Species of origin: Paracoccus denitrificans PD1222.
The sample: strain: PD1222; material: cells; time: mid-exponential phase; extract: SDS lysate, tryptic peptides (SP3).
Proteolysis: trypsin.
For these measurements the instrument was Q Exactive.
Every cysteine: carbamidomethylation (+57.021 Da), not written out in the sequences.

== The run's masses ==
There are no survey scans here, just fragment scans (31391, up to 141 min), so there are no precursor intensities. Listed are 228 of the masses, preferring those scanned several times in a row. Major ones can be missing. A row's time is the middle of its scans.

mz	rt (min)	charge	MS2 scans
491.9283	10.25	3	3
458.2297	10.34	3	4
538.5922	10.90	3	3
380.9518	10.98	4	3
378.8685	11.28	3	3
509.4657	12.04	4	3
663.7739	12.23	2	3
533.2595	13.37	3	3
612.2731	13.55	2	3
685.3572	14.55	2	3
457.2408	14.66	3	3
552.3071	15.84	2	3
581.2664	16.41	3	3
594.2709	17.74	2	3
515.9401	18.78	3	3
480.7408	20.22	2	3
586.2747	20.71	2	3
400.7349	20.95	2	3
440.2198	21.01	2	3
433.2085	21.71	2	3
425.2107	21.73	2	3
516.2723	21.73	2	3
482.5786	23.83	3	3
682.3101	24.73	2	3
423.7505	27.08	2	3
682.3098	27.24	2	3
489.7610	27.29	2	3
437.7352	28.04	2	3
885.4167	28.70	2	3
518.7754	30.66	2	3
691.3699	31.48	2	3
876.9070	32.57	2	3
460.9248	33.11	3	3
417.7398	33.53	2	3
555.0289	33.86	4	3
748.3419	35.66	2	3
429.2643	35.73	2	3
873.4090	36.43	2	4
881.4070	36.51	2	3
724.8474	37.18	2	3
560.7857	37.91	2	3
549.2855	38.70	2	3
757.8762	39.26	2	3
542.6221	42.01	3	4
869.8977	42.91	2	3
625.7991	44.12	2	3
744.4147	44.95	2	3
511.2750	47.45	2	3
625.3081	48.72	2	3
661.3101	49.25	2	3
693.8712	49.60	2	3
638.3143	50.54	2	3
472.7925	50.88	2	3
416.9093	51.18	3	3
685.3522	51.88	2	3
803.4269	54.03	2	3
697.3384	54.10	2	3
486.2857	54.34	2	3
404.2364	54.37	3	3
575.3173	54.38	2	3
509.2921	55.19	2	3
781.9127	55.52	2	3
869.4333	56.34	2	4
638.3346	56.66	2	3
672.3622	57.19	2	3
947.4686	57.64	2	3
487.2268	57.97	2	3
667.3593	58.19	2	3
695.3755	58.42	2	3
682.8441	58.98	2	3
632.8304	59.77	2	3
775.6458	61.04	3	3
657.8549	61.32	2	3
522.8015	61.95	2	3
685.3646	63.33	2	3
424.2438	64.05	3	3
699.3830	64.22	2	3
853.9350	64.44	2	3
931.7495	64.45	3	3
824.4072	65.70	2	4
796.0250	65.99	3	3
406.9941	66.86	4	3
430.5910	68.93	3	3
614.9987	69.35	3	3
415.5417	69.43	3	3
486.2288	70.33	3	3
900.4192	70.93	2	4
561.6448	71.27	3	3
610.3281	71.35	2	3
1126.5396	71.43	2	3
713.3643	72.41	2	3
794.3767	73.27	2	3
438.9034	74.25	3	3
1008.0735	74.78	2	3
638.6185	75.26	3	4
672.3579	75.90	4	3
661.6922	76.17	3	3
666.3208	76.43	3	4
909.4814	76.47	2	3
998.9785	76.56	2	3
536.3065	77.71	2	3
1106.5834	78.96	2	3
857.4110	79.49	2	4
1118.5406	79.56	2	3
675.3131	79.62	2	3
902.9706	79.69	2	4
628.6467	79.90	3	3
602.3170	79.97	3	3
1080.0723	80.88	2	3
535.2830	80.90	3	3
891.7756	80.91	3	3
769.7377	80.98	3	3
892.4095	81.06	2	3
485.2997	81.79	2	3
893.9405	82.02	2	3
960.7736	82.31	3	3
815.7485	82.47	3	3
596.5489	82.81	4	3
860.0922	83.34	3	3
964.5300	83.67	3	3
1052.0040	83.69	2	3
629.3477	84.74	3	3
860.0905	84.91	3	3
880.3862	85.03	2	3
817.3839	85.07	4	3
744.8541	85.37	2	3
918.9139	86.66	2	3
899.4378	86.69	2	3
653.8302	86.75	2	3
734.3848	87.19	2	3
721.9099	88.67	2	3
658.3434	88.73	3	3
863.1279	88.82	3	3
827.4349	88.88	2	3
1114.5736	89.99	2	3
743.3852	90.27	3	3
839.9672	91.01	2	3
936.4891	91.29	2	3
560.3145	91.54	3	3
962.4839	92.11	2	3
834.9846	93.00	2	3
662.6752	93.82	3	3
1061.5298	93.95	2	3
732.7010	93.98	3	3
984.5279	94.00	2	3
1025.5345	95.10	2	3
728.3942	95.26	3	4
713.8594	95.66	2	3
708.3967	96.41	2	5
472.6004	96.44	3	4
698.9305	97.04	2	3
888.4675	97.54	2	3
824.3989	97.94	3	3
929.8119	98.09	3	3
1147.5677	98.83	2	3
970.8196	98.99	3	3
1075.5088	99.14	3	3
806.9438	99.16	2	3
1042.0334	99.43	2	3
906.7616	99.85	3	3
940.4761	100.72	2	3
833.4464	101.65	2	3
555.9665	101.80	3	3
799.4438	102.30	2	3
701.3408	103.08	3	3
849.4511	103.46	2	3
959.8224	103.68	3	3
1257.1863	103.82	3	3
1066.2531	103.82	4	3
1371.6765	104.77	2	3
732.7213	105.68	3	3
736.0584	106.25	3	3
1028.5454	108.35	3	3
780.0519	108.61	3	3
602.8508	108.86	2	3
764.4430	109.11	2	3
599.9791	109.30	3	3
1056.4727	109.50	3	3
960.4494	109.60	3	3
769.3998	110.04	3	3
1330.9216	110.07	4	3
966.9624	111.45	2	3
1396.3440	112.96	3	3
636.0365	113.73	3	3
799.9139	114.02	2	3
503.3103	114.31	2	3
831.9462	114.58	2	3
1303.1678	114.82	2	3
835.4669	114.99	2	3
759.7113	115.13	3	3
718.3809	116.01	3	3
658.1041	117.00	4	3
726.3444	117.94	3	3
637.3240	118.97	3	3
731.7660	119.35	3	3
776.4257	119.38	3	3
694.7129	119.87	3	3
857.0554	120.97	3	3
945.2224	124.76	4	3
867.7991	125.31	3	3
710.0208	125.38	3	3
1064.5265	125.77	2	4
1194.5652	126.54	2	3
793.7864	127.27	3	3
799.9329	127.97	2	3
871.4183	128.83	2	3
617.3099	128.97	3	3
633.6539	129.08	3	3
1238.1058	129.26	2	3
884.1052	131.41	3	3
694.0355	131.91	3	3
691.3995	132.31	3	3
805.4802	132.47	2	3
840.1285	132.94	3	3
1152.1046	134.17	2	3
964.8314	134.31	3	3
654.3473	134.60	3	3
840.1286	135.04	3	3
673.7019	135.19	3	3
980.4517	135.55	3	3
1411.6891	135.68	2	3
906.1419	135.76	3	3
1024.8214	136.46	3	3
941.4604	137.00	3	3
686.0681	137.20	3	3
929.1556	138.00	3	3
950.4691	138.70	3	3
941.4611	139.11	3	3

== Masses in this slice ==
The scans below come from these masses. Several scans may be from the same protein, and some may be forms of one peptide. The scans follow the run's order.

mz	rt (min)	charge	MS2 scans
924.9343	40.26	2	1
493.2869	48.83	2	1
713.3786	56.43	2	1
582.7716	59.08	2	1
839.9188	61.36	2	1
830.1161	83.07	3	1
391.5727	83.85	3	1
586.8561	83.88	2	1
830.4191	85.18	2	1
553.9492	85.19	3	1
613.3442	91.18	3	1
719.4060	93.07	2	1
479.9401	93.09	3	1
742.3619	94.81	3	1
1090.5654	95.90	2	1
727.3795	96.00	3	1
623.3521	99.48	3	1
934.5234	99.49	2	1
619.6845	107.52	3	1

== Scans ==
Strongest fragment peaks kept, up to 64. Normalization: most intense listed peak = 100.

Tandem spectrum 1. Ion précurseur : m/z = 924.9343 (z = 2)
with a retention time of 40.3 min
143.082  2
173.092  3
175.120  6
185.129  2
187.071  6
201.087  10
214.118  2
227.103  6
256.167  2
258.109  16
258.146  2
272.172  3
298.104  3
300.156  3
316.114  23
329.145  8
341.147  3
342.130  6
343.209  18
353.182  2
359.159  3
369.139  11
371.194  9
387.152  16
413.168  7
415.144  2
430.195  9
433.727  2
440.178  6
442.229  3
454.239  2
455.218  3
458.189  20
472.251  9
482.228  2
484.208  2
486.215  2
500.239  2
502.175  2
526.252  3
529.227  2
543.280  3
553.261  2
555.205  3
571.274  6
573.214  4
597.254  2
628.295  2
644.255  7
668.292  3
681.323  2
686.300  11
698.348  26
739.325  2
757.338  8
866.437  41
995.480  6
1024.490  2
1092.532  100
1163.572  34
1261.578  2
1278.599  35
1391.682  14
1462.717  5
Peak identities: internal-AA at 143.082, a2+ at 173.092, y1+ at 175.120, internal-AL at 185.129, internal-DA at 187.071, b2+ at 201.087, internal-PE at 227.103, internal-AAL at 256.167, internal-DAA at 258.109, b3-H2O+ at 298.104, internal-ALD at 300.156, b3+ at 316.114, y3+ at 343.209, a4+ at 359.159, b4-H2O+ at 369.139, internal-DAAL at 371.194, b4+ at 387.152, internal-DAPE at 413.168, a5+ at 430.195, b5-H2O+ at 440.178, y4-H2O+ at 454.239, b5+ at 458.189, y4+ at 472.251, a6+ at 543.280, b6-H2O+ at 553.261, b6+ at 571.274, b7-H2O+ at 668.292, y6-NH3+ at 681.323, b7+ at 686.300, y6+ at 698.348, b8-H2O+ at 739.325, b8+ at 757.338, y8+ at 866.437, y9+ at 995.480, y10+ at 1092.532, y11+ at 1163.572, y12-NH3+ at 1261.578, y12+ at 1278.599, y13+ at 1391.682, y14+ at 1462.717
Suggested sequence: AEDAALDAPEPAPEEPAR [very high, 99%]

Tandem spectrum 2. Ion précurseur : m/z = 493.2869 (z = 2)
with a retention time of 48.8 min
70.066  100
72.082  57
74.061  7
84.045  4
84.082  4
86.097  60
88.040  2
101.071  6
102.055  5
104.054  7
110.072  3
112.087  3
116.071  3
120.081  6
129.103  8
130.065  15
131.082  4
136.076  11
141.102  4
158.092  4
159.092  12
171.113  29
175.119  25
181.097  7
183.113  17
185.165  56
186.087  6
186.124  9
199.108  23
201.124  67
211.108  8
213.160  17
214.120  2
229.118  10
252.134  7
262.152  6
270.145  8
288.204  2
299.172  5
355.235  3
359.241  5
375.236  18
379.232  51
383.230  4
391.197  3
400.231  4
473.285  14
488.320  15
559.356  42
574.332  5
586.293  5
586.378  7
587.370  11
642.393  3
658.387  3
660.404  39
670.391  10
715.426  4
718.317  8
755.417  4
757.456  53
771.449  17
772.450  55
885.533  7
Peak identities: imm(P) at 70.066, imm(V) at 72.082, imm(T) at 74.061, imm(E-H2O) at 84.045, imm(L/I) at 86.097, a1+ at 102.055, imm(R-NH3) at 112.087, y1-NH3+ at 158.092, internal-PT-CO at 171.113, y1+ at 175.119, internal-PT-H2O at 181.097, internal-PT at 199.108, a2+ at 201.124, b2-H2O+ at 211.108, b2+ at 229.118, internal-PTA-H2O at 252.134, y2+ at 262.152, internal-PTA at 270.145, y3+ at 375.236, y7++ at 379.232, internal-PTAI at 383.230, y4+ at 488.320, y5+ at 559.356, y6-H2O+ at 642.393, y6+ at 660.404, y7+ at 757.456
Suggested sequence: EVPTAILSR [very high, 99%]

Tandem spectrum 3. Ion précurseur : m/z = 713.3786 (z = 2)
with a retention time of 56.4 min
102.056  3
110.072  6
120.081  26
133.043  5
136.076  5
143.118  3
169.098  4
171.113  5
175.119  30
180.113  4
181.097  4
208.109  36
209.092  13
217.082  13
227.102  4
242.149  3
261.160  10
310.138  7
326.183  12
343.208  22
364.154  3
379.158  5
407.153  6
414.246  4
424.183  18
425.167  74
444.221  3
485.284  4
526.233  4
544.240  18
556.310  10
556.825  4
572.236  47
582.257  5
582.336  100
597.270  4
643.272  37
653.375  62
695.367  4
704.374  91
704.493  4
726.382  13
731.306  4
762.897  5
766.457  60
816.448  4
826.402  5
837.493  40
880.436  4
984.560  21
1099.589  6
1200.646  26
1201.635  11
Peak identities: imm(F) at 120.081, internal-AP at 169.098, y1+ at 175.119, b2-H2O+ at 208.109, b2-NH3+ at 209.092, internal-TD at 217.082, b3-NH3+ at 310.138, y3-NH3+ at 326.183, y3+ at 343.208, y4+ at 414.246, b4-H2O+ at 424.183, b4-NH3+ at 425.167, y5+ at 485.284, b5-NH3+ at 572.236, y6+ at 582.336, b6-NH3+ at 643.272, y7+ at 653.375, prec-H2O++ at 704.374, y8+ at 766.457, b8-H2O+ at 826.402, y9+ at 837.493, y10+ at 984.560, y11+ at 1099.589, y12+ at 1200.646
Suggested sequence: QPTDFALAPAAPAR [very high, 99%]

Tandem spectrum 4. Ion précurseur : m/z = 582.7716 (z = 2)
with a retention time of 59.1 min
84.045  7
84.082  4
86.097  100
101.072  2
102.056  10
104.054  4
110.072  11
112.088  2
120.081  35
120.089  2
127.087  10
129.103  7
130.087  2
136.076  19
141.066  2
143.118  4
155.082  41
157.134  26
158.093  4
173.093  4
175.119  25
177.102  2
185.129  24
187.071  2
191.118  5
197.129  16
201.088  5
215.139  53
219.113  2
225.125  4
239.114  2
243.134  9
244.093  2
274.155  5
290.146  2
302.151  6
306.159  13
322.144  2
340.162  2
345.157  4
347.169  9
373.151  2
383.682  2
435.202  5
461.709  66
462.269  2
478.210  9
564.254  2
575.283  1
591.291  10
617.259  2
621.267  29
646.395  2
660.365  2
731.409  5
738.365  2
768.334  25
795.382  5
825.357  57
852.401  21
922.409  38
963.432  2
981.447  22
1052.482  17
Peak identities: imm(E-H2O) at 84.045, imm(L/I) at 86.097, a1+ at 102.056, imm(M) at 104.054, imm(R-NH3) at 112.088, imm(F) at 120.081, internal-PG-CO at 127.087, internal-PG at 155.082, y1-NH3+ at 158.093, y1+ at 175.119, internal-GE at 187.071, a2+ at 215.139, b2-H2O+ at 225.125, b2+ at 243.134, internal-PGF at 302.151, y2+ at 306.159, y3+ at 435.202, y8++ at 461.709, internal-PGFGEE at 617.259, y5+ at 621.267, y6+ at 768.334, y7+ at 825.357, y8+ at 922.409
Suggested sequence: ELPGFGEEMR [very high, 99%]
Probably co-isolated: IAEGGFLMGDR [z=2] - b2+ at 185.129, y2+ at 290.146, y3+ at 347.169, y4+ at 478.210, b6+ at 575.283, y5+ at 591.291, y6+ at 738.365, y7+ at 795.382, y8+ at 852.401, y9+ at 981.447, y10+ at 1052.482

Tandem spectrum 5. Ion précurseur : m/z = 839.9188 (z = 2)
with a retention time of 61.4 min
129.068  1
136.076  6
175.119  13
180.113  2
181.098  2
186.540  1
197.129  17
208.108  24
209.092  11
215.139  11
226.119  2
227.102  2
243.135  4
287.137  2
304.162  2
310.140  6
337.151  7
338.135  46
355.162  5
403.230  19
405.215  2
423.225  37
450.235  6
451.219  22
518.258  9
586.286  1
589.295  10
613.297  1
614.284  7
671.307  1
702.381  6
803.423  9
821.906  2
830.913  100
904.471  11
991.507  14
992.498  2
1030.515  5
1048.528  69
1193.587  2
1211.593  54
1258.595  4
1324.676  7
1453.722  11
Peak identities: imm(Y) at 136.076, y1+ at 175.119, internal-TL-H2O at 197.129, b2-H2O+ at 208.108, b2-NH3+ at 209.092, internal-TL at 215.139, b2+ at 226.119, internal-PE at 227.102, internal-EI at 243.135, y2-NH3+ at 287.137, y2+ at 304.162, b3-H2O+ at 337.151, b3-NH3+ at 338.135, b3+ at 355.162, y3+ at 403.230, b4-H2O+ at 450.235, b4-NH3+ at 451.219, y4+ at 518.258, y5+ at 589.295, b5-H2O+ at 613.297, b5-NH3+ at 614.284, b6-NH3+ at 671.307, y6+ at 702.381, y7+ at 803.423, prec-H2O++ at 830.913, y8+ at 904.471, y9+ at 991.507, y10-H2O+ at 1030.515, y10+ at 1048.528, y11-H2O+ at 1193.587, y11+ at 1211.593, b12-H2O+ at 1258.595, y12+ at 1324.676, y13+ at 1453.722
Suggested sequence: QPEIYGSTTLADVER [very high, 99%]

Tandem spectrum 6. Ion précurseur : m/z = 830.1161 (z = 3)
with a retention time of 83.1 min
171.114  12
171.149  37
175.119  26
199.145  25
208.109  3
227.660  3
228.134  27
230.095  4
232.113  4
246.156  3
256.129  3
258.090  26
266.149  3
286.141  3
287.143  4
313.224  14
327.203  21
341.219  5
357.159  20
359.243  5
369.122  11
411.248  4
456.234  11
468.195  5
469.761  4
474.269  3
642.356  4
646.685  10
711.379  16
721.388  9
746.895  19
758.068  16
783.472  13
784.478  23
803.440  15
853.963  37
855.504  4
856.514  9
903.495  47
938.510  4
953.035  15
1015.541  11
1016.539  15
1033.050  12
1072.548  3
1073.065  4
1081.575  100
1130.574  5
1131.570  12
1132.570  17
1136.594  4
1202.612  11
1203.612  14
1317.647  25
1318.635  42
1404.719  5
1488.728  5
Peak identities: internal-VA at 171.114, a2+ at 171.149, y1+ at 175.119, b2+ at 199.145, internal-VQ at 228.134, internal-PC-CO at 230.095, internal-PC at 258.090, b3+ at 327.203, internal-PCV at 357.159, y3+ at 411.248, y7++ at 469.761, y12++ at 711.379, y19+++ at 721.388, y13++ at 746.895, y14++ at 803.440, y15++ at 853.963, y16++ at 903.495, y7+ at 938.510, y17++ at 953.035, y18++ at 1033.050, y19-NH3++ at 1073.065, y19++ at 1081.575, y9-H2O+ at 1136.594, y12-NH3+ at 1404.719
Suggested sequence: VVQPCVVTLAPVATDLREEVHR [very high, 99%]

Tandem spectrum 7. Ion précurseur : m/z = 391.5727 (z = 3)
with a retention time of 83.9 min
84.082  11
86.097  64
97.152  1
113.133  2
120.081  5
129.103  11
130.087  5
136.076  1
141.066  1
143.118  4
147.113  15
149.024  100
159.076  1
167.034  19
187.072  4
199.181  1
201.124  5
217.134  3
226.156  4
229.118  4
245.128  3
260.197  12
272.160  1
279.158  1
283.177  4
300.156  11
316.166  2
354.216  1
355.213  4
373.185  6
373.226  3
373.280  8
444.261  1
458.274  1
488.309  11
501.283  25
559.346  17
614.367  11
Peak identities: imm(K-NH3) at 84.082, imm(L/I) at 86.097, imm(F) at 120.081, y1-H2O+ at 129.103, y1-NH3+ at 130.087, y1+ at 147.113, internal-AD-CO at 159.076, internal-AD at 187.072, internal-DL-CO at 201.124, internal-PF-CO at 217.134, b2+ at 226.156, internal-DL at 229.118, internal-PF at 245.128, y2+ at 260.197, internal-LAD at 300.156, internal-PFA at 316.166, b3-H2O+ at 355.213, internal-PFAG at 373.185, b3+ at 373.226, y3+ at 373.280, b4+ at 444.261, y4+ at 488.309, b5+ at 501.283, y5+ at 559.346, b6+ at 614.367
Suggested sequence: KPFAGLADLLK [very high, 99%]

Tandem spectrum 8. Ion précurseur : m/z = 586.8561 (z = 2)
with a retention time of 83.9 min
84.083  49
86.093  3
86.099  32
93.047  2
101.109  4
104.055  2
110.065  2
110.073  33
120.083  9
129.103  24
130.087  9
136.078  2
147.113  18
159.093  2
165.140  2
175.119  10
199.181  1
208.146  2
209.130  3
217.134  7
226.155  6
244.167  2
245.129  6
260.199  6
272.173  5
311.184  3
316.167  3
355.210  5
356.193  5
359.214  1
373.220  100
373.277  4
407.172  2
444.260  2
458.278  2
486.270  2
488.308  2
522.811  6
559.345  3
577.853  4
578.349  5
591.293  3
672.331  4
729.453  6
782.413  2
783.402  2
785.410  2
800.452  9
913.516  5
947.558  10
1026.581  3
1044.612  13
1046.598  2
Same neutral mass as scan 7, in a different charge state and at about the same time. The peaks in common include that scan's b2+, b3+, b4+, y1+, y2+, y3+, y4+ and y5+.
Peak identities: imm(L/I) at 86.099, imm(F) at 120.083, y1-H2O+ at 129.103, y1-NH3+ at 130.087, y1+ at 147.113, b2-H2O+ at 208.146, b2-NH3+ at 209.130, internal-PF-CO at 217.134, b2+ at 226.155, internal-PF at 245.129, y2+ at 260.199, internal-PFA at 316.167, b3-H2O+ at 355.210, b3-NH3+ at 356.193, b3+ at 373.220, y3+ at 373.277, b4+ at 444.260, internal-PFAGL at 486.270, y4+ at 488.308, y10++ at 522.811, y5+ at 559.345, prec-H2O++ at 577.853, prec-NH3++ at 578.349, y7+ at 729.453, b8-H2O+ at 782.413, b8-NH3+ at 783.402, b9+ at 913.516, y9+ at 947.558, y10+ at 1044.612
Suggested sequence: KPFAGLADLLK [very high, 99%]

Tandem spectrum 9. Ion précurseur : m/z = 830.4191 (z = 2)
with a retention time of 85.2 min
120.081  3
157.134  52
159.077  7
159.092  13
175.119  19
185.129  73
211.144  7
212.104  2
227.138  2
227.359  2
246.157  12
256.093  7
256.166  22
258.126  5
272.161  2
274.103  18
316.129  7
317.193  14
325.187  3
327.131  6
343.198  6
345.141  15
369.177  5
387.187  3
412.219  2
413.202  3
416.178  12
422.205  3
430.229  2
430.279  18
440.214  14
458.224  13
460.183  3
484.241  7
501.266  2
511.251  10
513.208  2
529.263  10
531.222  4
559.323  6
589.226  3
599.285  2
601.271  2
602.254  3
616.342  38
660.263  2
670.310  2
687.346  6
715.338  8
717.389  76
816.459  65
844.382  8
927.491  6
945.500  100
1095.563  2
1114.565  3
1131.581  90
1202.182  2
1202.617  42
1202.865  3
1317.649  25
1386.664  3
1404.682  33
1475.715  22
Peak identities: a2+ at 157.134, internal-AS at 159.077, imm(W) at 159.092, y1+ at 175.119, b2+ at 185.129, y2+ at 246.157, internal-ASD-H2O at 256.093, b3+ at 256.166, internal-AW at 258.126, internal-LAS at 272.161, internal-ASD at 274.103, internal-WE at 316.129, y3+ at 317.193, b4-H2O+ at 325.187, b4+ at 343.198, internal-ASDA at 345.141, internal-LASD at 387.187, a5+ at 430.229, y4+ at 430.279, b5-H2O+ at 440.214, b5+ at 458.224, internal-SDAW at 460.183, a6+ at 501.266, b6-H2O+ at 511.251, b6+ at 529.263, y5+ at 559.323, y6+ at 616.342, a7+ at 687.346, b7+ at 715.338, y7+ at 717.389, y8+ at 816.459, b8+ at 844.382, y9-H2O+ at 927.491, y9+ at 945.500, y10-NH3+ at 1114.565, y10+ at 1131.581, y11+ at 1202.617, y12+ at 1317.649, y13-H2O+ at 1386.664, y13+ at 1404.682, y14+ at 1475.715
Suggested sequence: ALASDAWEVTGELAAR [very high, 99%]

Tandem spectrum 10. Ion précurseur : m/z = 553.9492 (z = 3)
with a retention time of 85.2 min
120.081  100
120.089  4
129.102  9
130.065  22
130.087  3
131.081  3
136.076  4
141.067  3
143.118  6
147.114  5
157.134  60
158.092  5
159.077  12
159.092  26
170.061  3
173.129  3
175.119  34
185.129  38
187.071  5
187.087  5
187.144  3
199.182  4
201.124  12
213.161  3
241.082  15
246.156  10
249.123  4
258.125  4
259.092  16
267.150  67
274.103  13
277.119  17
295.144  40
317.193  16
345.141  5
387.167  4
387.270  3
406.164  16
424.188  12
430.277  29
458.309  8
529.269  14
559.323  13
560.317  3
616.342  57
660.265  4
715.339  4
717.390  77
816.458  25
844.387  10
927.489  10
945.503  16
The same neutral mass as scan 9, in a different charge state and at about the same time. Shared peaks include scan 9's y2+, y3+, y4+, y5+, y6+, y7+, y8+ and y9+.
Peak identities: internal-AS-CO at 131.081, internal-AS-H2O at 141.067, a2+ at 157.134, y1-NH3+ at 158.092, internal-AS at 159.077, imm(W) at 159.092, internal-VT-CO at 173.129, y1+ at 175.119, b2+ at 185.129, internal-DA at 187.071, internal-VT at 201.124, y2+ at 246.156, internal-AW at 258.125, internal-ASD at 274.103, y3+ at 317.193, internal-ASDA at 345.141, internal-AWE at 387.167, y4+ at 430.277, y5+ at 559.323, y6+ at 616.342, b7+ at 715.339, y7+ at 717.390, y8+ at 816.458, b8+ at 844.387, y9-H2O+ at 927.489, y9+ at 945.503
Suggested sequence: ALASDAWEVTGELAAR [very high, 99%]

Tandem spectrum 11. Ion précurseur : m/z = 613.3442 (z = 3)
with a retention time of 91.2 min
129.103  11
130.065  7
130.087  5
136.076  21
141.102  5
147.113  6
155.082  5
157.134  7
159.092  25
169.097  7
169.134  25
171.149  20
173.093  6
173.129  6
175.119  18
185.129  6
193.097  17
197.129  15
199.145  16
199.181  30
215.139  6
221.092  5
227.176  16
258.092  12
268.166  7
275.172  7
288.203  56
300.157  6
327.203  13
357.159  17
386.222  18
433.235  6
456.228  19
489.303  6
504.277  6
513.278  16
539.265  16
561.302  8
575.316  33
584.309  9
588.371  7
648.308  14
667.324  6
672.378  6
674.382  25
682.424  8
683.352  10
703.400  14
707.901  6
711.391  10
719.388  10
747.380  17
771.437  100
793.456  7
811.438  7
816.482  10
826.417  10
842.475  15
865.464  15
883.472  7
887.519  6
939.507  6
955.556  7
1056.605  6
Compared with scan 6, the neutral mass is about 650.32 Da lighter. Recurring here: scan 6's b2+, b3+ and y1+. Moved by the same mass, divided by the ion's charge: scan 6's y12++ to 386.222 (y7++ here).
Peak identities: internal-AP-CO at 141.102, internal-AT-H2O at 155.082, internal-LA-CO at 157.134, internal-AP at 169.097, internal-PV-CO at 169.134, a2+ at 171.149, internal-AT at 173.093, y1+ at 175.119, internal-LA at 185.129, internal-PV at 197.129, b2+ at 199.145, internal-TL at 215.139, internal-PC at 258.092, internal-APV at 268.166, y2+ at 288.203, b3+ at 327.203, internal-PCV at 357.159, y7++ at 386.222, internal-PCVV at 456.228, y4+ at 504.277, y5+ at 575.316, y6+ at 674.382, b6+ at 683.352, y7+ at 771.437, y15-H2O++ at 811.438, y8+ at 842.475, b8-H2O+ at 865.464, b8+ at 883.472, y9+ at 955.556, y10+ at 1056.605
Suggested sequence: VVQPCVVTLAPVATDLR [very high, 99%]
Probably co-isolated: REFSGAVWAEYSMLDGQLTHR [z=4] - b6+ at 648.308, y6+ at 711.391, b7+ at 747.380, y7+ at 826.417, y8+ at 939.507

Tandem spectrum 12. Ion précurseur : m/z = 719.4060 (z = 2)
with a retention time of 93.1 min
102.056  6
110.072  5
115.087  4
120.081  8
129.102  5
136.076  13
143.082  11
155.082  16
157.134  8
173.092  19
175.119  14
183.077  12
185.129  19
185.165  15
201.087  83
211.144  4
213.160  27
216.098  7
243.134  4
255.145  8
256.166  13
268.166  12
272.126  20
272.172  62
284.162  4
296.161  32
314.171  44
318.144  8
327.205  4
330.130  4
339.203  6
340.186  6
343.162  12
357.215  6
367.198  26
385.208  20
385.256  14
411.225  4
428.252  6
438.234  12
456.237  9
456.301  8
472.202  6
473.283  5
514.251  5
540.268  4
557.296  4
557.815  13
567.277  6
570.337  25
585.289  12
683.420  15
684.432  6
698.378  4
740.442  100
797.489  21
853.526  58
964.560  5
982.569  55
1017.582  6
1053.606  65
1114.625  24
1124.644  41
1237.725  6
Peak identities: a1+ at 102.056, internal-AA-CO at 115.087, internal-AA at 143.082, internal-AL-CO at 157.134, a2+ at 173.092, y1+ at 175.119, b2-H2O+ at 183.077, internal-AL at 185.129, b2+ at 201.087, internal-LP at 211.144, internal-EL at 243.134, y2-NH3+ at 255.145, internal-ALA at 256.166, internal-AAE at 272.126, y2+ at 272.172, b3-H2O+ at 296.161, b3+ at 314.171, internal-ALAA at 327.205, a4+ at 357.215, b4-H2O+ at 367.198, b4+ at 385.208, y3+ at 385.256, b5-H2O+ at 438.234, a6+ at 557.296, b6-H2O+ at 567.277, y5+ at 570.337, b6+ at 585.289, y6+ at 683.420, b7+ at 698.378, y7+ at 740.442, y8+ at 853.526, y9-H2O+ at 964.560, y9+ at 982.569, y10+ at 1053.606, y11+ at 1124.644, y12+ at 1237.725
Suggested sequence: EALAAELGLNALPR [very high, 99%]

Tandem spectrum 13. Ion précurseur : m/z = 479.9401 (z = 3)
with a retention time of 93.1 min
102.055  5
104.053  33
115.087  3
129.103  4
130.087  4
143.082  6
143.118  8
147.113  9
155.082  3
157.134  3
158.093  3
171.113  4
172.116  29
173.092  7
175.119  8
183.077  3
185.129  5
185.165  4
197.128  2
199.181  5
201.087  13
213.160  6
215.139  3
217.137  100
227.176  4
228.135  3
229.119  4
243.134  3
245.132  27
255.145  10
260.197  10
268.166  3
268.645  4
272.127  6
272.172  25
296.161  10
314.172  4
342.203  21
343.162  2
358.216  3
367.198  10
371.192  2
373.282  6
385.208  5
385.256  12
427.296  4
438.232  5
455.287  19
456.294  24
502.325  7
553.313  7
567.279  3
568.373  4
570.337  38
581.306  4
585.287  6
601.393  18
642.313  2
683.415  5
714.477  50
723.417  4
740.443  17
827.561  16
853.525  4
The same neutral mass as scan 12, at another charge and at about the same time. The peaks in common include scan 12's b6+, y1+, y2+, y3+, y5+, y6+, y7+ and y8+.
Peak identities: a1+ at 102.055, y1-NH3+ at 158.093, a2+ at 173.092, y1+ at 175.119, b2-H2O+ at 183.077, b2+ at 201.087, y2-NH3+ at 255.145, internal-AAE at 272.127, y2+ at 272.172, b3-H2O+ at 296.161, b3+ at 314.172, b4-H2O+ at 367.198, internal-AELG at 371.192, b4+ at 385.208, y3+ at 385.256, b5-H2O+ at 438.232, y4+ at 456.294, y5-NH3+ at 553.313, b6-H2O+ at 567.279, y5+ at 570.337, b6+ at 585.287, y6+ at 683.415, y7-NH3+ at 723.417, y7+ at 740.443, y8+ at 853.525
Suggested sequence: EALAAELGLNALPR [very high, 99%]

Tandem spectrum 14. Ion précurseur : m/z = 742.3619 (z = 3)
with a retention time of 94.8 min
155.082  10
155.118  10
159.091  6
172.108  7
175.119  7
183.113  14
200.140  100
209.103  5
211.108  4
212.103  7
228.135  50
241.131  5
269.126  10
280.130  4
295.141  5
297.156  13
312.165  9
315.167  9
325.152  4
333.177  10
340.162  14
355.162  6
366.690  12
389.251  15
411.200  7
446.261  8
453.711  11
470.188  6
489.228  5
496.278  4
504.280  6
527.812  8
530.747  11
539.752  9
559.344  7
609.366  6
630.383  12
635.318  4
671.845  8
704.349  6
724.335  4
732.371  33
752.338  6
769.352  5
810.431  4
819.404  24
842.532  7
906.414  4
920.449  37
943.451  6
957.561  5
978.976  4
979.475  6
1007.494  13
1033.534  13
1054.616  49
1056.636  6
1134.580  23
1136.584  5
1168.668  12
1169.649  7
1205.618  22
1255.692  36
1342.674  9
Peak identities: imm(W) at 159.091, y1+ at 175.119, b3+ at 212.103, a4+ at 241.131, b4+ at 269.126, a5+ at 312.165, b5+ at 340.162, internal-PGAE at 355.162, y6++ at 366.690, y3+ at 389.251, internal-PGAED at 470.188, y4+ at 504.280, y5+ at 635.318, y12++ at 671.845, y19+++ at 704.349, y6+ at 732.371, y7+ at 819.404, y8+ at 920.449, y16++ at 943.451, y17++ at 978.976, y17++ isotope at 979.475, y18++ at 1007.494, y9+ at 1033.534, y10+ at 1134.580, y11+ at 1205.618, y12+ at 1342.674
Suggested sequence: GGPGAEDWLHATITSPMDITR [very high, 99%]
Probably co-isolated: NISNPDVLALIGEK [z=2] - b2+ at 228.135, b3+ at 315.167, y3+ at 333.177, y4+ at 446.261, y5+ at 559.344, y6+ at 630.383, y8+ at 842.532, y9+ at 957.561, y10+ at 1054.616, y12+ at 1255.692

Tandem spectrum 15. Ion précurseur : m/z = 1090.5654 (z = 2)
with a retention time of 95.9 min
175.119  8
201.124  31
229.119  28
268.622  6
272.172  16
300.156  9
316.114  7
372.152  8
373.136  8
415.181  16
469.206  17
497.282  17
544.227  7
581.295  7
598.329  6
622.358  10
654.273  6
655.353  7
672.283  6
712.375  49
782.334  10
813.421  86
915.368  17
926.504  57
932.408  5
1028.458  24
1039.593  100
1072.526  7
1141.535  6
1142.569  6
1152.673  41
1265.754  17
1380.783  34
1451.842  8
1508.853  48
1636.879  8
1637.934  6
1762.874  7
Peak identities: y1+ at 175.119, a2+ at 201.124, b2+ at 229.119, y2+ at 272.172, b3+ at 300.156, internal-ADE at 316.114, internal-QGAD at 372.152, internal-DEQ at 373.136, b4+ at 415.181, y5+ at 497.282, b5+ at 544.227, y6+ at 598.329, b6-H2O+ at 654.273, y7+ at 655.353, b6+ at 672.283, y8+ at 712.375, b8-H2O+ at 782.334, y9+ at 813.421, b9+ at 915.368, y10+ at 926.504, b10+ at 1028.458, y11+ at 1039.593, b11+ at 1141.535, y12+ at 1152.673, y13+ at 1265.754, y14+ at 1380.783, y16+ at 1508.853
Suggested sequence: DLADEQGADLILITGGTGPAPR [very high, 99%]

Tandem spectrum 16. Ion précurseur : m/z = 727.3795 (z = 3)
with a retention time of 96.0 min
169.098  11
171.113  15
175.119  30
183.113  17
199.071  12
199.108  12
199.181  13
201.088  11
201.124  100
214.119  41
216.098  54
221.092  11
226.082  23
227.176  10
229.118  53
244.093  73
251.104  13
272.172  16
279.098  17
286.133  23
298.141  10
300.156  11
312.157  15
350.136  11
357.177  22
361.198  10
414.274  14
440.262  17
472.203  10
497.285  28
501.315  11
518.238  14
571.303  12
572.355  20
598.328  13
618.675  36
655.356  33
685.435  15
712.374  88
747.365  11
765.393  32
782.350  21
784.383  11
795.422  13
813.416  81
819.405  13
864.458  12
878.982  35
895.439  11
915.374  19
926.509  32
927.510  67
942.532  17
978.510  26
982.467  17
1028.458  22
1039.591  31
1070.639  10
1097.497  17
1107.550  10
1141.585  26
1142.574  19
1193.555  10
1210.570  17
The same neutral mass as scan 15, in a different charge state and at about the same time. Shared peaks include scan 15's y2+, y5+, y6+, y7+, y8+, y9+, y10+ and y11+.
Peak identities: y1+ at 175.119, a2+ at 201.124, internal-TGG at 216.098, b2+ at 229.118, internal-GAD at 244.093, y2+ at 272.172, b3+ at 300.156, internal-GADL at 357.177, y4+ at 440.262, y5+ at 497.285, y6+ at 598.328, y7+ at 655.356, y8+ at 712.374, y9-H2O+ at 795.422, y9+ at 813.416, b9+ at 915.374, y10+ at 926.509, b10+ at 1028.458, y11+ at 1039.591
Suggested sequence: DLADEQGADLILITGGTGPAPR [very high, 99%]

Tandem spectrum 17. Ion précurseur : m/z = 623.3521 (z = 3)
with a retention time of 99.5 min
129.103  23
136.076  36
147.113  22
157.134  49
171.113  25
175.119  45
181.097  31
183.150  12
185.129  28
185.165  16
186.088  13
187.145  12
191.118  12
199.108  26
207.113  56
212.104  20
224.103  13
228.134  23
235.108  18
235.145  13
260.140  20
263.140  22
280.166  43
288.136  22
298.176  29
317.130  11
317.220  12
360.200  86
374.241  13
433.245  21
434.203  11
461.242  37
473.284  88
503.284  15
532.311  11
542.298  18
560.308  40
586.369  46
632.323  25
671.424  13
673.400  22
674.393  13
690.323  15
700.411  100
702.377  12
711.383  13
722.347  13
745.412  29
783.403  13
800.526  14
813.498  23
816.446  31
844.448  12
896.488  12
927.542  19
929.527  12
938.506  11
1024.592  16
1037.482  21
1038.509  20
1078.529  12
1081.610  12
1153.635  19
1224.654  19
Peak identities: imm(Y) at 136.076, a2+ at 171.113, y1+ at 175.119, b2-H2O+ at 181.097, internal-GQ at 186.088, b2+ at 199.108, internal-PN at 212.104, internal-LN at 228.134, internal-VY-CO at 235.145, internal-VY at 263.140, b3-H2O+ at 280.166, b3+ at 298.176, y3+ at 360.200, a4+ at 433.245, b4+ at 461.242, y4+ at 473.284, a5+ at 532.311, b5-H2O+ at 542.298, b5+ at 560.308, y5+ at 586.369, b6+ at 673.400, y6+ at 700.411, y7+ at 813.498, y8+ at 927.542, y9+ at 1024.592, y10+ at 1081.610
Suggested sequence: PTVYVLNGPNLNLLGQR [very high, 99%]

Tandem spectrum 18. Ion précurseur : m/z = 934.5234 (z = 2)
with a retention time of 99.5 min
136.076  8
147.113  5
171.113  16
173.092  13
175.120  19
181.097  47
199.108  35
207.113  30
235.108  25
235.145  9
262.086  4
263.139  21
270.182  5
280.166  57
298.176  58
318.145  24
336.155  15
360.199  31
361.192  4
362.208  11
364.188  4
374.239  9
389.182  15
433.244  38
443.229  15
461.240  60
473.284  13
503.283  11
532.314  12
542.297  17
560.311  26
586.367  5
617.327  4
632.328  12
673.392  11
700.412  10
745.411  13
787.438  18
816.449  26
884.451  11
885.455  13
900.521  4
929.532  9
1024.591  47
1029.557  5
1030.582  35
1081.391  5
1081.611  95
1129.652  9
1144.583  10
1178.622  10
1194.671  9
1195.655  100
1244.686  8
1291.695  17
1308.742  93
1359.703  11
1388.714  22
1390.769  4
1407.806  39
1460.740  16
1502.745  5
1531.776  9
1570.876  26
The same neutral mass as scan 17, at another charge and at about the same time. The peaks in common include scan 17's b6+, y1+, y3+, y4+, y5+, y6+, y9+ and y10+.
Peak identities: imm(Y) at 136.076, a2+ at 171.113, y1+ at 175.120, b2-H2O+ at 181.097, b2+ at 199.108, internal-VY-CO at 235.145, internal-VY at 263.139, a3+ at 270.182, b3-H2O+ at 280.166, b3+ at 298.176, y3+ at 360.199, internal-VYV at 362.208, internal-TVY at 364.188, a4+ at 433.244, b4-H2O+ at 443.229, b4+ at 461.240, y4+ at 473.284, a5+ at 532.314, b5-H2O+ at 542.297, b5+ at 560.311, y5+ at 586.367, b6+ at 673.392, y6+ at 700.412, b7+ at 787.438, y9+ at 1024.591, y10+ at 1081.611, y11-NH3+ at 1178.622, y11+ at 1195.655, y12+ at 1308.742, y13+ at 1407.806, y14+ at 1570.876
Suggested sequence: PTVYVLNGPNLNLLGQR [very high, 99%]
Probably co-isolated: SFTATDDVTLAIEEGAVK [z=2] - y1+ at 147.113, b2+ at 235.108, b3+ at 336.155, y4+ at 374.239, y5+ at 503.283, y6+ at 632.328, y7+ at 745.411, y8+ at 816.449, y9+ at 929.532, y10+ at 1030.582, y11+ at 1129.652, y13+ at 1359.703

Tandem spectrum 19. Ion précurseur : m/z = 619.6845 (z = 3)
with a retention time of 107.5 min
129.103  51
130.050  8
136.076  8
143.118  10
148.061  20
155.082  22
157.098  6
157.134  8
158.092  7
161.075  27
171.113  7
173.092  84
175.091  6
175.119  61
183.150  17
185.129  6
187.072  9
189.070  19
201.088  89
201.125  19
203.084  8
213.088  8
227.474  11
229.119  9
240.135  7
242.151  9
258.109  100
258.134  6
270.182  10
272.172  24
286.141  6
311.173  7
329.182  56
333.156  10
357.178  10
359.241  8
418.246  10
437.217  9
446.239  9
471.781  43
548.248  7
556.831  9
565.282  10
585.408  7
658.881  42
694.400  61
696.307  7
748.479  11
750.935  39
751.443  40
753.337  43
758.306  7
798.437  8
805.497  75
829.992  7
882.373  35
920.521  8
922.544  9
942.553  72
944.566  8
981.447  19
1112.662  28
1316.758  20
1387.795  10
Peak identities: internal-GV-CO at 129.103, imm(Y) at 136.076, internal-GI-CO at 143.118, internal-GV at 157.098, internal-IA-CO at 157.134, y1-NH3+ at 158.092, internal-GI at 171.113, a2+ at 173.092, y1+ at 175.119, internal-IA at 185.129, internal-EG at 187.072, b2+ at 201.088, internal-IAG at 242.151, b3+ at 258.109, internal-GVI at 270.182, internal-EGV at 286.141, a4+ at 329.182, internal-AGFG at 333.156, b4+ at 357.178, y3+ at 359.241, y8++ at 471.781, y10++ at 556.831, y5+ at 585.408, y12++ at 658.881, y13++ at 694.400, y6+ at 748.479, y14++ at 750.935, y14++ isotope at 751.443, y7+ at 805.497, y8+ at 942.553, y10+ at 1112.662, y12+ at 1316.758, y13+ at 1387.795
Suggested sequence: AEGVIAGFGIHGYLLALR [very high, 99%]

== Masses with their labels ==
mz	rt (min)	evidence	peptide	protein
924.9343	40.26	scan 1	AEDAALDAPEPAPEEPAR	DUF177 domain-containing protein (A1B396)
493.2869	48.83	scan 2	EVPTAILSR	Molybdopterin adenylyltransferase (A1AZB9)
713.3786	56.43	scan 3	QPTDFALAPAAPAR	DUF177 domain-containing protein (A1B396)
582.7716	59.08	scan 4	ELPGFGEEMR	Molybdopterin adenylyltransferase (A1AZB9)
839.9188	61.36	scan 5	QPEIYGSTTLADVER	aroQ
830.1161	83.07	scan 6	VVQPCVVTLAPVATDLREEVHR	DUF177 domain-containing protein (A1B396)
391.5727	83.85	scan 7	KPFAGLADLLK	DUF177 domain-containing protein (A1B396)
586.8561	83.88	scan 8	KPFAGLADLLK	DUF177 domain-containing protein (A1B396)
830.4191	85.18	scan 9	ALASDAWEVTGELAAR	DUF177 domain-containing protein (A1B396)
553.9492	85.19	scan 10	ALASDAWEVTGELAAR	DUF177 domain-containing protein (A1B396)
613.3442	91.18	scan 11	VVQPCVVTLAPVATDLR	DUF177 domain-containing protein (A1B396)
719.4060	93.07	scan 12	EALAAELGLNALPR	DUF177 domain-containing protein (A1B396)
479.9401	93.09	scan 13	EALAAELGLNALPR	DUF177 domain-containing protein (A1B396)
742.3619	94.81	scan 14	GGPGAEDWLHATITSPMDITR	Molybdopterin adenylyltransferase (A1AZB9)
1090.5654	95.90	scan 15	DLADEQGADLILITGGTGPAPR	Molybdopterin adenylyltransferase (A1AZB9)
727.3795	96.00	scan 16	DLADEQGADLILITGGTGPAPR	Molybdopterin adenylyltransferase (A1AZB9)
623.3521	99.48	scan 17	PTVYVLNGPNLNLLGQR	aroQ
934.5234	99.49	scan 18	PTVYVLNGPNLNLLGQR	aroQ
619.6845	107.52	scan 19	AEGVIAGFGIHGYLLALR	aroQ

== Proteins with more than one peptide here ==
- Scans 1, 3, 6, 7, 8, 9, 10, 11, 12 and 13: 7 peptides of DUF177 domain-containing protein (Pden_1895, A1B396). These scans cover residues 20-47, 56-93 and 141-169 of its 175 residues.
- Scans 2, 4, 14, 15 and 16: 4 peptides of Molybdopterin adenylyltransferase (Pden_0501, A1AZB9). These scans cover residues 31-51, 67-88, 102-111 and 117-125 of its 183 residues.
- Scans 5, 17, 18 and 19: 3 peptides of 3-dehydroquinate dehydratase (aroQ, A1AY18). These scans cover residues 2-33 and 120-137 of its 144 residues.